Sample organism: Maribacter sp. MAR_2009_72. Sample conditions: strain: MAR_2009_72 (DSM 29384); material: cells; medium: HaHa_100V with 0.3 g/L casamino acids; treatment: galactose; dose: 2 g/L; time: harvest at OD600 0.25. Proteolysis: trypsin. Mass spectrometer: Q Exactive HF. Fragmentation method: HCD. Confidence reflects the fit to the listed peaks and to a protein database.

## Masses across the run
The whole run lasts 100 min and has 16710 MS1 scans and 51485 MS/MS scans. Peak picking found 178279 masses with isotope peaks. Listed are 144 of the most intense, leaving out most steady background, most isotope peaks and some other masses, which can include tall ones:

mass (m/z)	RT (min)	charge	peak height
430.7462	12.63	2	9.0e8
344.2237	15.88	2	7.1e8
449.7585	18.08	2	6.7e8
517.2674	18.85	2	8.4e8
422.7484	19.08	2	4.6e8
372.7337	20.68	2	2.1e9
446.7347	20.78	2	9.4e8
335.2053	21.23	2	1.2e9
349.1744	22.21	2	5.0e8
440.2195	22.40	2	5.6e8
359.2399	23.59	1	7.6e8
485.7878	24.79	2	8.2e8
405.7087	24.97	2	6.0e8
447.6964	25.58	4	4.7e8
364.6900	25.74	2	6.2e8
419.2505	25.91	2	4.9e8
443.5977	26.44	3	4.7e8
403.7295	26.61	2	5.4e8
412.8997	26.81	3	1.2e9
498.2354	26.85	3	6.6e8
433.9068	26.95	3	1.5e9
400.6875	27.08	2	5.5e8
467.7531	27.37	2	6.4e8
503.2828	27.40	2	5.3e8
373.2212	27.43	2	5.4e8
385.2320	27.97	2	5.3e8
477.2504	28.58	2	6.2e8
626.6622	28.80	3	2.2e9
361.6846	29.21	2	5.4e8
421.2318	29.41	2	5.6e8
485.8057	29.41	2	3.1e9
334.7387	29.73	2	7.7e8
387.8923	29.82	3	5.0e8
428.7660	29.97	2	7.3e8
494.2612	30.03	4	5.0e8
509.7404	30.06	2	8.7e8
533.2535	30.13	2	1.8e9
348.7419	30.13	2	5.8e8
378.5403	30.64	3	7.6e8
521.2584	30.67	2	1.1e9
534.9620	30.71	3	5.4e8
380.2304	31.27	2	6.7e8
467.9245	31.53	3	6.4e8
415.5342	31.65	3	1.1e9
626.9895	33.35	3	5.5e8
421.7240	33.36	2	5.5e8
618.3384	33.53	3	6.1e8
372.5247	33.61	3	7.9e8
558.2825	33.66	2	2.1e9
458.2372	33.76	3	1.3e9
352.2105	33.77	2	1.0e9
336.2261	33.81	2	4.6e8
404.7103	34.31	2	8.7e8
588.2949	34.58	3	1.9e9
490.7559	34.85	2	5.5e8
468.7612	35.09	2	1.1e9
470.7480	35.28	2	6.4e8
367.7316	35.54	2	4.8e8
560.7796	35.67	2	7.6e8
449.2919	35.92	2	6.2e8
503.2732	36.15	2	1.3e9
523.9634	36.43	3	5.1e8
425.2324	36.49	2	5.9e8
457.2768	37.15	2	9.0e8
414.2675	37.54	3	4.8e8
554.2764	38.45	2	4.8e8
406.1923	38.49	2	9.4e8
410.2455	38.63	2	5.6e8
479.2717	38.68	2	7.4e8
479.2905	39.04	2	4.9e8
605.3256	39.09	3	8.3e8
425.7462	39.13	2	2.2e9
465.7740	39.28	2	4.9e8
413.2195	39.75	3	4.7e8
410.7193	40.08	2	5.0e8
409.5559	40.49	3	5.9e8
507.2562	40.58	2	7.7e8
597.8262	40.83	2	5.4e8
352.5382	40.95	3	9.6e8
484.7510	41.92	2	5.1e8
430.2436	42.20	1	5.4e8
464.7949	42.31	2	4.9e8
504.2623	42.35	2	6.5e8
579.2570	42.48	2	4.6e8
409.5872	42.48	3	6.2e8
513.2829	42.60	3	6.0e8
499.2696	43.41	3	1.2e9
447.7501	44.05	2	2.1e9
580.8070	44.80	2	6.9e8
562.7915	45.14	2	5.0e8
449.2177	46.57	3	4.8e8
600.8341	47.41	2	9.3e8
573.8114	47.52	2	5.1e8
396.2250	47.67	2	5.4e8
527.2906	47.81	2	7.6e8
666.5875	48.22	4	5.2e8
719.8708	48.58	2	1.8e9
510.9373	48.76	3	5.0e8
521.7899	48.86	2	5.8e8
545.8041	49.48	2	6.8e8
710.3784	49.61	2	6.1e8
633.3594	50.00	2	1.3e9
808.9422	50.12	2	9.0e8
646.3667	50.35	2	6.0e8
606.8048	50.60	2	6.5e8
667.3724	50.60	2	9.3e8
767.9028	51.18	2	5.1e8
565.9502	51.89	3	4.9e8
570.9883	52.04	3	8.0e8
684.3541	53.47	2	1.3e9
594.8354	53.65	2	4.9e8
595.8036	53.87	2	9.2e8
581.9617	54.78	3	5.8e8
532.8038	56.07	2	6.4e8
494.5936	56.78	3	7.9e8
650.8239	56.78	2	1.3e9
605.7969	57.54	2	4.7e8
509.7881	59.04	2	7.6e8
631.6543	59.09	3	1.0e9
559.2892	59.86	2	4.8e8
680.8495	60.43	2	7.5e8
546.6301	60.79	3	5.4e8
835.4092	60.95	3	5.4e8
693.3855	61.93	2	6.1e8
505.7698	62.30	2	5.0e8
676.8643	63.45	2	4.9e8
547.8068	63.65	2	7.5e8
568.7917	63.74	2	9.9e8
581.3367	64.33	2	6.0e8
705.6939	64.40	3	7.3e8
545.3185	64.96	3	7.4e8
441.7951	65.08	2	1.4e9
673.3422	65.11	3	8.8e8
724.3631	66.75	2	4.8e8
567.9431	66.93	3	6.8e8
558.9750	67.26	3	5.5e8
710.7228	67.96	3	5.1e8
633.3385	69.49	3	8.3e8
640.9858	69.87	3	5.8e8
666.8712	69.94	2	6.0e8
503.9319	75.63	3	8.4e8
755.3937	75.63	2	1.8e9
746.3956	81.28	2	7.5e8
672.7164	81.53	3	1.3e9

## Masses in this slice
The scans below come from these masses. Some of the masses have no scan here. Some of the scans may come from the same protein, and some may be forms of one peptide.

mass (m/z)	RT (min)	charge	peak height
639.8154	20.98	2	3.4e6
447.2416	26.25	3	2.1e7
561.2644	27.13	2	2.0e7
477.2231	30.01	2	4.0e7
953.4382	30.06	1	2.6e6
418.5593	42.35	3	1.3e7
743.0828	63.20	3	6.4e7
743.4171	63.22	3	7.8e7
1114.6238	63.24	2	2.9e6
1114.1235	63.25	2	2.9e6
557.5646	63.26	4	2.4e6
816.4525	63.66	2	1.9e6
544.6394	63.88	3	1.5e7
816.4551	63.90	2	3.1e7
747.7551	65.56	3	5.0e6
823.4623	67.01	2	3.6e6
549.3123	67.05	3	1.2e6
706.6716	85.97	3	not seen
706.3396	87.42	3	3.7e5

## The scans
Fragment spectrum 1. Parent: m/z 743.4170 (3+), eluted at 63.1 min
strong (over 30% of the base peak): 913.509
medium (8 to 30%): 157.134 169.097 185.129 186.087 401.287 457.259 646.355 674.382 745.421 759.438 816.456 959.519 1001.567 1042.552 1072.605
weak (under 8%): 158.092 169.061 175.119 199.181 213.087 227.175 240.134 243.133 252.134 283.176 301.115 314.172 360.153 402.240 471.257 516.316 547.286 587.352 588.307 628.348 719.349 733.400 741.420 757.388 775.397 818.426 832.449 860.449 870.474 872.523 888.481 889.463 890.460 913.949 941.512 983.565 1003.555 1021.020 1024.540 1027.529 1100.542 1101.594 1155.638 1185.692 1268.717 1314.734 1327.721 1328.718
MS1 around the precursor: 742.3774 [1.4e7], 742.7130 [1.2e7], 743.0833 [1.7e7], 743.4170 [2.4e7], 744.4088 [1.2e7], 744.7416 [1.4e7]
Assigned peaks:
y1	175.119
y3	401.287
y4	516.316
y5	587.352
y6	674.382
y7	745.421
y8	816.456
y9	913.509
y9²⁺	457.259
y10	1042.552
y11	1155.638
y12	1268.717
b2	185.129
b3	314.172
b8	860.449
b9	959.519
b10	1072.605
b11	1185.692
b12	1314.734
y1-NH3	158.092
y10-H2O	1024.540
b9-H2O	941.512
b9-H2O²⁺	471.257
b14-NH3²⁺	733.400
a2	157.134
internal PA	169.097
internal IL-CO	199.181
internal IL	227.175
internal PAA	240.134
internal IE	243.133
internal PGK	283.176
internal PGKYT	547.286
internal PGKYTV	646.355
Sequence: AIEPGKYTVILEPAASADLLR as its M+1 isotope
Posterior probability: 0.99
Source protein: Predicted Zn-dependent protease or its inactivated homolog (SAMN05192540_3635, A0A1H4U046, Maribacter dokdonensis)

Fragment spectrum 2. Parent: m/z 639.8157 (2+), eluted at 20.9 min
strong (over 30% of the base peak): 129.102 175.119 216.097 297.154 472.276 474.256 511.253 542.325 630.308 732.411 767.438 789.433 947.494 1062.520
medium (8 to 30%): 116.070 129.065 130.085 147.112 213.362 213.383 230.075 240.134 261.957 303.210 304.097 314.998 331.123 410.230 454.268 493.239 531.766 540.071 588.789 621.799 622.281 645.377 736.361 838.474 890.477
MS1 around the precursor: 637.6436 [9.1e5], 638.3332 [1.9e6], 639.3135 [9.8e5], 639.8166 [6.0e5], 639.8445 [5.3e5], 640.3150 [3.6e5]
Assigned peaks:
y1	175.119
y2	303.210
y5	645.377
y6	732.411
y7	789.433
y8	890.477
y9	947.494
y9²⁺	474.256
y10	1062.520
y10²⁺	531.766
y11²⁺	588.789
b2	216.097
b3	331.123
prec-H2O²⁺	630.308
internal ND	230.075
Sequence: TNDGTGSGWVKR as its M+1 isotope
Posterior probability: 0.99
Source protein: Predicted Zn-dependent protease or its inactivated homolog (SAMN05192540_3635, A0A1H4U046, Maribacter dokdonensis)

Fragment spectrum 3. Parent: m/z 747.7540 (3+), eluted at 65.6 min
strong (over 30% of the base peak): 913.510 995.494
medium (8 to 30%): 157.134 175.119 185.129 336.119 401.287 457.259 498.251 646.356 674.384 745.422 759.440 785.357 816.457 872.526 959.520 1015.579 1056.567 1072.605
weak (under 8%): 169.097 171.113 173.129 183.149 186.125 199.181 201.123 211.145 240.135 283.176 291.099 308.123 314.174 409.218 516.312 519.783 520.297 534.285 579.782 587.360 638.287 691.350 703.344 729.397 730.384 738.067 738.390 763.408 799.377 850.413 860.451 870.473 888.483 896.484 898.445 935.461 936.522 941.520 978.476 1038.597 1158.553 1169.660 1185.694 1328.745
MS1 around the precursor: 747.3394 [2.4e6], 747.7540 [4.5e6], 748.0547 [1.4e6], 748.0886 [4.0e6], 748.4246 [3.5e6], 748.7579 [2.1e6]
Assigned peaks:
y1	175.119
y3	401.287
y4	516.312
y6	674.384
y7	745.422
y8	816.457
y9	913.510
y9²⁺	457.259
y10	1056.567
y11	1169.660
b2	185.129
b3	314.174
b8	860.451
b9	959.520
b10	1072.605
b11	1185.694
b12	1328.745
y9-NH3	896.484
y10-H2O²⁺	519.783
a2	157.134
internal PA	169.097
internal TV-CO	173.129
internal GK	186.125
internal TV	201.123
internal PAA	240.135
internal PGK	283.176
internal PGKYTV	646.356
Sequence: AIEPGKYTVILE(me)PAASADLLR
Posterior probability: 0.90
Source protein: Predicted Zn-dependent protease or its inactivated homolog (SAMN05192540_3635, A0A1H4U046, Maribacter dokdonensis)

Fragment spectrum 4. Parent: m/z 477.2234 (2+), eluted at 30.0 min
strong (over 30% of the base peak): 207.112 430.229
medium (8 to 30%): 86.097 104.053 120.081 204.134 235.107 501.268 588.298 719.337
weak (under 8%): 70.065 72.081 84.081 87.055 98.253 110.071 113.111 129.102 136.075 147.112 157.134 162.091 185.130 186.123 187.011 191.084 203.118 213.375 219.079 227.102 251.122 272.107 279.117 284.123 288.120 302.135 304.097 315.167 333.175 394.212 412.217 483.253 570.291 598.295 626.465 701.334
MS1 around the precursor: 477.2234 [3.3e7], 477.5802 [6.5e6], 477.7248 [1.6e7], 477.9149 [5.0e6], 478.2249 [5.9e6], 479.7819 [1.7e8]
Assigned peaks:
y1	147.112
y2	204.134
y3	333.175
y4	430.229
y5	501.268
y6	588.298
y7	719.337
b2	235.107
y1-H2O	129.102
y2-H2O	186.123
y3-H2O	315.167
y4-H2O	412.217
y5-H2O	483.253
y6-H2O	570.291
y7-H2O	701.334
a2	207.112
internal MS-CO	191.084
internal MS	219.079
internal PE	227.102
internal FM-CO	251.122
internal FM	279.117
internal PEG	284.123
imm(P)	70.065
imm(K-NH3)	84.081
imm(M)	104.053
imm(F)	120.081
Sequence: SFMSAPEGK
Posterior probability: 0.99
Source protein: Predicted Zn-dependent protease or its inactivated homolog (SAMN05192540_3635, A0A1H4U046, Maribacter dokdonensis)

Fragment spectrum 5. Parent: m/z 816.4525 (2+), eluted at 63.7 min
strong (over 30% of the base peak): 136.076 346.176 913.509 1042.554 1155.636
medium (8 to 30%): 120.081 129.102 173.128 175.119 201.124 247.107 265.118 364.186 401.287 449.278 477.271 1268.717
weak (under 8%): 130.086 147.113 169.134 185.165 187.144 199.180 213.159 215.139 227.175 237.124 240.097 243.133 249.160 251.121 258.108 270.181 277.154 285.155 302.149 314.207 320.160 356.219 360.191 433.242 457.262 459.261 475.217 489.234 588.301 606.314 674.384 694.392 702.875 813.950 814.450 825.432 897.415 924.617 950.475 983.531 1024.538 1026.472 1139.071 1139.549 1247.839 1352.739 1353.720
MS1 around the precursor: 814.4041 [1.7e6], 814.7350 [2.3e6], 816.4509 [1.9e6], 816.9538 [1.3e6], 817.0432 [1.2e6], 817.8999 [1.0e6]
Against scan 3, this peptide measures about 609.35 Da lighter. The peaks in common include scan 3's y1, y3, y6, y9 and y9²⁺.
Assigned peaks:
y1	175.119
y3	401.287
y6	674.384
y9	913.509
y9²⁺	457.262
y10	1042.554
y11	1155.636
y12	1268.717
b2	265.118
b3	364.186
b4	477.271
y10-H2O	1024.538
b2-H2O	247.107
b3-H2O	346.176
b4-H2O	459.261
a2	237.124
a4	449.278
internal TV-CO	173.128
internal VI-CO	185.165
internal IL-CO	199.180
internal TV	201.124
internal VI	213.159
internal LE-CO	215.139
internal IL	227.175
internal LE	243.133
internal TVI	314.207
internal ILE	356.219
imm(Y)	136.076
Sequence: YTVILEPAASADLLR
Posterior probability: 0.99
Source protein: Predicted Zn-dependent protease or its inactivated homolog (SAMN05192540_3635, A0A1H4U046, Maribacter dokdonensis)

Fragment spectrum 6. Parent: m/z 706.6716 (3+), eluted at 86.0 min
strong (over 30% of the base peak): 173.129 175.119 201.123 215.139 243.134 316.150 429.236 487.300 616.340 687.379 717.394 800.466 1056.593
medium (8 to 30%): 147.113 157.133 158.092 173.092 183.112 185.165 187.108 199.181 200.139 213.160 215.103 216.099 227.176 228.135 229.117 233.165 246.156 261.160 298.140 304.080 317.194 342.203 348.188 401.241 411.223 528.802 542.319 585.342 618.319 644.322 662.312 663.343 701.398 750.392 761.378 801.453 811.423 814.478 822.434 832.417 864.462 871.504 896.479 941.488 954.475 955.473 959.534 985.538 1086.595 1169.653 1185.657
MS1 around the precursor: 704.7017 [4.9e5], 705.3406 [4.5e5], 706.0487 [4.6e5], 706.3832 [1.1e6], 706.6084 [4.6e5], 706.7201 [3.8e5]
Assigned peaks:
y1	147.113
y3	348.188
y6	663.343
y7	750.392
y9	954.475
b2	215.103
b3	316.150
b7	662.312
b3-H2O	298.140
a2	187.108
y9 isotope	955.473
Sequence: DVTAAGFLNDSAGFSAMINSK as its M+2 isotope
Posterior probability: 0.70
Competing matches: DVTAAGFLN(deam)DSAGFSAMINSK as its M+1 isotope [0.20]
A deamidated peptide is hard to tell from a heavier isotope of the unmodified one.
Source protein: Predicted Zn-dependent protease or its inactivated homolog (SAMN05192540_3635, A0A1H4U046, Maribacter dokdonensis)

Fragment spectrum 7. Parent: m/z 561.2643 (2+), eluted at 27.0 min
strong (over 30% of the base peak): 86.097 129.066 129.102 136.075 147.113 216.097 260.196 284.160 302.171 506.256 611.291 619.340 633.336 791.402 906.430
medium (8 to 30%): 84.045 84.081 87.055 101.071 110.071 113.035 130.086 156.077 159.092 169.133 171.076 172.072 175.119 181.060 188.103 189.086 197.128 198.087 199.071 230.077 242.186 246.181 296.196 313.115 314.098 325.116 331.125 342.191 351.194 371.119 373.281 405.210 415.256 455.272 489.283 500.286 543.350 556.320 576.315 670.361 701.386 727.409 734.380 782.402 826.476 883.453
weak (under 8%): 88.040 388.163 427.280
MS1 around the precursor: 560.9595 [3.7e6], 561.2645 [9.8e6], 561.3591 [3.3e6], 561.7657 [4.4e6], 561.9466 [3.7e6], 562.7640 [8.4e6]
Assigned peaks:
y1	147.113
y2	246.181
y4	489.283
y5	576.315
y6	633.336
y7	734.380
y8	791.402
y9	906.430
b2	216.097
b3	331.125
y1-H2O	129.102
y1-NH3	130.086
b2-H2O	198.087
b2-NH3	199.071
b3-H2O	313.115
b3-NH3	314.098
b4-NH3	371.119
a2	188.103
internal GSGW	388.163
imm(K-NH3)	84.081
imm(N)	87.055
imm(D)	88.040
imm(W)	159.092
Sequence: TNDGTGSGWVK
Posterior probability: 0.99
Source protein: Predicted Zn-dependent protease or its inactivated homolog (SAMN05192540_3635, A0A1H4U046, Maribacter dokdonensis)
Looks chimeric with: VPVVVQPGQAK [z=2] - b2 197.128, b3 296.196, y5 500.286, y7 727.409, y8 826.476

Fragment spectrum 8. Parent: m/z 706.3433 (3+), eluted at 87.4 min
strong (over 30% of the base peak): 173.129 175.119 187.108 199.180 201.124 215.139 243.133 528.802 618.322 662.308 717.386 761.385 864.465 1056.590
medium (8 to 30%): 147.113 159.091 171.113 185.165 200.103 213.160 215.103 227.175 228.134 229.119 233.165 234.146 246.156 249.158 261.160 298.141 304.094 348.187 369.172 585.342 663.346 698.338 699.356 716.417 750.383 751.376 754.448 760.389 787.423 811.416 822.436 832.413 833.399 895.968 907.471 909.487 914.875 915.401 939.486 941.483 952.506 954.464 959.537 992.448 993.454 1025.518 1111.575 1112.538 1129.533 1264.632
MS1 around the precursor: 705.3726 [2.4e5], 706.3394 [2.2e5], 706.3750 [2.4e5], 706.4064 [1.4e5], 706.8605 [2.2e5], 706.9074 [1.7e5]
Assigned peaks:
y1	147.113
y2	234.146
y3	348.187
y6	663.346
y7	750.383
y9	954.464
y10	1025.518
y11	1112.538
b2	215.103
b7	662.308
b3-H2O	298.141
b4-H2O	369.172
a2	187.108
Sequence: DVTAAGFLNDSAGFSAMINSK as its M+1 isotope
Posterior probability: 0.98
Source protein: Predicted Zn-dependent protease or its inactivated homolog (SAMN05192540_3635, A0A1H4U046, Maribacter dokdonensis)

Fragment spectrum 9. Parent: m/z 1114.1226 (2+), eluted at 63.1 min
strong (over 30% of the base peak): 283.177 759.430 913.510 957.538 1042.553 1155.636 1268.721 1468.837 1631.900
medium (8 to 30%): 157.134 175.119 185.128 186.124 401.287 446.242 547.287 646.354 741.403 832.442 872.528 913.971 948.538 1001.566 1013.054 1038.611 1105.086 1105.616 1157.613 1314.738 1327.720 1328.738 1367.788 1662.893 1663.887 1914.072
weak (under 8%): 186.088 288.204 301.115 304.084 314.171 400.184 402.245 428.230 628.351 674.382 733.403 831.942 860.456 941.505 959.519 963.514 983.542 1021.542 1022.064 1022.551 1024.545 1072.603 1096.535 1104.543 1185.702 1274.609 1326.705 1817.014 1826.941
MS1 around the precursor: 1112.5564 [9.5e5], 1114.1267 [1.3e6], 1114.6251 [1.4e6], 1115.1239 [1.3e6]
Against scan 3, this peptide measures about 14.01 Da lighter. Shared peaks include that scan's b3, b8, b9, b10, y1, y3, y6 and y9. Shifted by that mass: scan 3's b12 to 1314.738, y10 to 1042.553, y11 to 1155.636.
Assigned peaks:
y1	175.119
y2	288.204
y3	401.287
y6	674.382
y9	913.510
y10	1042.553
y11	1155.636
y12	1268.721
y13	1367.788
y14	1468.837
y15	1631.900
y17	1817.014
y18	1914.072
y18²⁺	957.538
y19²⁺	1022.064
b2	185.128
b3	314.171
b8	860.456
b9	959.519
b10	1072.603
b12	1314.738
b18	1826.941
y10-H2O	1024.545
y18-H2O²⁺	948.538
y19-H2O²⁺	1013.054
b9-H2O	941.505
b14-NH3²⁺	733.403
a2	157.134
prec-NH3²⁺	1105.616
internal GK	186.124
internal PGK	283.177
internal PGKY	446.242
internal PGKYT	547.287
internal PGKYTV	646.354
Sequence: AIEPGKYTVILEPAASADLLR
Posterior probability: 0.99
Source protein: Predicted Zn-dependent protease or its inactivated homolog (SAMN05192540_3635, A0A1H4U046, Maribacter dokdonensis)

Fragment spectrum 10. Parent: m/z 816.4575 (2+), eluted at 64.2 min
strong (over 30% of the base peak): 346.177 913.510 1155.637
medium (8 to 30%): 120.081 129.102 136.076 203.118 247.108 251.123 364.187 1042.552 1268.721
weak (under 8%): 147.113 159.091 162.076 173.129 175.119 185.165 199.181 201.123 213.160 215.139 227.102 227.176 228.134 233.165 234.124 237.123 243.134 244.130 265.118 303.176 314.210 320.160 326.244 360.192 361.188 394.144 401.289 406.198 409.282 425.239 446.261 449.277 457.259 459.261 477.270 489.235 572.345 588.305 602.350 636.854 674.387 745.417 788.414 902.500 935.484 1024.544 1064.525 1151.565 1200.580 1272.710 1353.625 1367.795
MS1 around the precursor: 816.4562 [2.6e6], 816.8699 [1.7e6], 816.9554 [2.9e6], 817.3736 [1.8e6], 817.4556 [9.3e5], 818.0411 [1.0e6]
The same precursor as scan 5. The peaks in common include scan 5's y1, y3, y6, y9, y9²⁺, y10, y11 and y12.
Assigned peaks:
y1	175.119
y3	401.289
y6	674.387
y7	745.417
y9	913.510
y9²⁺	457.259
y10	1042.552
y11	1155.637
y12	1268.721
y13	1367.795
b2	265.118
b3	364.187
b4	477.270
y10-H2O	1024.544
b2-H2O	247.108
b3-H2O	346.177
b4-H2O	459.261
b5-H2O	572.345
a2	237.123
a4	449.277
internal TV-CO	173.129
internal VI-CO	185.165
internal IL-CO	199.181
internal TV	201.123
internal VI	213.160
internal LE-CO	215.139
internal EP	227.102
internal IL	227.176
internal LE	243.134
internal TVI	314.210
internal VIL	326.244
imm(Y)	136.076
Sequence: YTVILEPAASADLLR
Posterior probability: 0.99
Source protein: Predicted Zn-dependent protease or its inactivated homolog (SAMN05192540_3635, A0A1H4U046, Maribacter dokdonensis)

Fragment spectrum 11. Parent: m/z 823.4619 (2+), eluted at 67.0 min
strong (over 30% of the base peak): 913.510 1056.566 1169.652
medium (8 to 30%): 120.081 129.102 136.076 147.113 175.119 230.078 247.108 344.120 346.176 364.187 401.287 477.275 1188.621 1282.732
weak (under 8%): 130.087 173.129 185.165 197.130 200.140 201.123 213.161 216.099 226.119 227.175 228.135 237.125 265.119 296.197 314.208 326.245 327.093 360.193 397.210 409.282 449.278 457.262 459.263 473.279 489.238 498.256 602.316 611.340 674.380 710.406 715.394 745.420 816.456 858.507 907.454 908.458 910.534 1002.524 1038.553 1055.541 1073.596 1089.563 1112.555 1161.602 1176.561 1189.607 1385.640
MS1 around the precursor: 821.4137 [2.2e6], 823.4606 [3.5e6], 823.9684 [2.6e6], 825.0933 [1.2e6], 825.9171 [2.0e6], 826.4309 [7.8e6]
Relative to scan 10, the neutral mass is about 14.01 Da heavier. Shared peaks include that scan's b3, b4, y1, y3, y6, y7, y9 and y9²⁺. Shifted by that mass: scan 10's y10 to 1056.566, y11 to 1169.652, y12 to 1282.732.
Assigned peaks:
y1	175.119
y3	401.287
y6	674.380
y7	745.420
y8	816.456
y9	913.510
y9²⁺	457.262
y10	1056.566
y11	1169.652
y12	1282.732
b2	265.119
b3	364.187
b4	477.275
y10-H2O	1038.553
b2-H2O	247.108
b3-H2O	346.176
b4-H2O	459.263
b6-H2O	715.394
a2	237.125
a4	449.278
internal TV-CO	173.129
internal VI-CO	185.165
internal TV	201.123
internal VI	213.161
internal IL	227.175
internal TVI-H2O	296.197
internal TVI	314.208
internal VIL	326.245
imm(Y)	136.076
Sequence: YTVILE(me)PAASADLLR
Posterior probability: 0.90
Source protein: Predicted Zn-dependent protease or its inactivated homolog (SAMN05192540_3635, A0A1H4U046, Maribacter dokdonensis)

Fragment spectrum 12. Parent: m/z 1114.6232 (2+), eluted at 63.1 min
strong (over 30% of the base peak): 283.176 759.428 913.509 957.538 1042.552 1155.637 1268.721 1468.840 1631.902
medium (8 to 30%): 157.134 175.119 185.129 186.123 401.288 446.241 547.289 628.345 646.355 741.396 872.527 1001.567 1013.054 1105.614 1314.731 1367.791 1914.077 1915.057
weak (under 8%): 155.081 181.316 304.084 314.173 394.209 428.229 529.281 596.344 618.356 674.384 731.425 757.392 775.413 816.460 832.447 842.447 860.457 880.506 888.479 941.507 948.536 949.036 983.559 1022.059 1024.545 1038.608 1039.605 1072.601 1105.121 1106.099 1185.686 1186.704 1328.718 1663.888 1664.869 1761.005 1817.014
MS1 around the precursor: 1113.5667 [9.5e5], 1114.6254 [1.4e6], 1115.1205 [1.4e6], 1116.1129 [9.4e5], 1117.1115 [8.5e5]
Assigned peaks:
y1	175.119
y3	401.288
y6	674.384
y8	816.460
y9	913.509
y10	1042.552
y11	1155.637
y12	1268.721
y13	1367.791
y14	1468.840
y15	1631.902
y16²⁺	880.506
y17	1817.014
y18	1914.077
y18²⁺	957.538
y19²⁺	1022.059
b2	185.129
b3	314.173
b6	596.344
b8	860.457
b10	1072.601
b11	1185.686
b12	1314.731
y10-H2O	1024.545
y18-H2O²⁺	948.536
y19-H2O²⁺	1013.054
b7-H2O	741.396
b8-H2O	842.447
b9-H2O	941.507
a2	157.134
prec-H2O²⁺	1105.121
prec-NH3²⁺	1105.614
internal PG	155.081
internal GK	186.123
internal PGK	283.176
internal PGKY	446.241
internal PGKYT	547.289
internal PGKYTV	646.355
y18-H2O²⁺ isotope	949.036
Sequence: AIEPGKYTVILEPAASADLLR as its M+1 isotope
Posterior probability: 0.99
Source protein: Predicted Zn-dependent protease or its inactivated homolog (SAMN05192540_3635, A0A1H4U046, Maribacter dokdonensis)

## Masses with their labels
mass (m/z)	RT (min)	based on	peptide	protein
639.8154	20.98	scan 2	TNDGTGSGWVKR as its M+1 isotope	Predicted Zn-dependent protease or its inactivated homolog (A0A1H4U046)
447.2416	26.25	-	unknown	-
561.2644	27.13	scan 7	TNDGTGSGWVK	Predicted Zn-dependent protease or its inactivated homolog (A0A1H4U046)
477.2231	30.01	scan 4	SFMSAPEGK	Predicted Zn-dependent protease or its inactivated homolog (A0A1H4U046)
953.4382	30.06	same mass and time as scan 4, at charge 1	SFMSAPEGK	Predicted Zn-dependent protease or its inactivated homolog (A0A1H4U046)
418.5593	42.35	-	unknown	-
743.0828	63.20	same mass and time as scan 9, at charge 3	AIEPGKYTVILEPAASADLLR	Predicted Zn-dependent protease or its inactivated homolog (A0A1H4U046)
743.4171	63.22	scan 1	AIEPGKYTVILEPAASADLLR as its M+1 isotope	Predicted Zn-dependent protease or its inactivated homolog (A0A1H4U046)
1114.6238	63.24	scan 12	AIEPGKYTVILEPAASADLLR as its M+1 isotope	Predicted Zn-dependent protease or its inactivated homolog (A0A1H4U046)
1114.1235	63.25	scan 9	AIEPGKYTVILEPAASADLLR	Predicted Zn-dependent protease or its inactivated homolog (A0A1H4U046)
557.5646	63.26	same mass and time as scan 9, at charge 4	AIEPGKYTVILEPAASADLLR	Predicted Zn-dependent protease or its inactivated homolog (A0A1H4U046)
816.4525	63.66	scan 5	YTVILEPAASADLLR	Predicted Zn-dependent protease or its inactivated homolog (A0A1H4U046)
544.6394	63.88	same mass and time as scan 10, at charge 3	YTVILEPAASADLLR	Predicted Zn-dependent protease or its inactivated homolog (A0A1H4U046)
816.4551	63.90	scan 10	YTVILEPAASADLLR	Predicted Zn-dependent protease or its inactivated homolog (A0A1H4U046)
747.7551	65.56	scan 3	AIEPGKYTVILE(me)PAASADLLR	Predicted Zn-dependent protease or its inactivated homolog (A0A1H4U046)
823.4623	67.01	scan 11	YTVILE(me)PAASADLLR	Predicted Zn-dependent protease or its inactivated homolog (A0A1H4U046)
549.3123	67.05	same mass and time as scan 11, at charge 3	YTVILE(me)PAASADLLR	Predicted Zn-dependent protease or its inactivated homolog (A0A1H4U046)
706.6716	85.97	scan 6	DVTAAGFLNDSAGFSAMINSK as its M+2 isotope (uncertain)	Predicted Zn-dependent protease or its inactivated homolog (A0A1H4U046)
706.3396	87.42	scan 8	DVTAAGFLNDSAGFSAMINSK as its M+1 isotope	Predicted Zn-dependent protease or its inactivated homolog (A0A1H4U046)

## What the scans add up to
- Scans 1, 2, 3, 4, 5, 6, 7, 8, 9, 10, 11 and 12: 6 peptides of Predicted Zn-dependent protease or its inactivated homolog (SAMN05192540_3635, A0A1H4U046, Maribacter dokdonensis). These scans cover residues 140-160, 179-190, 219-239 and 255-263 of its 438 residues.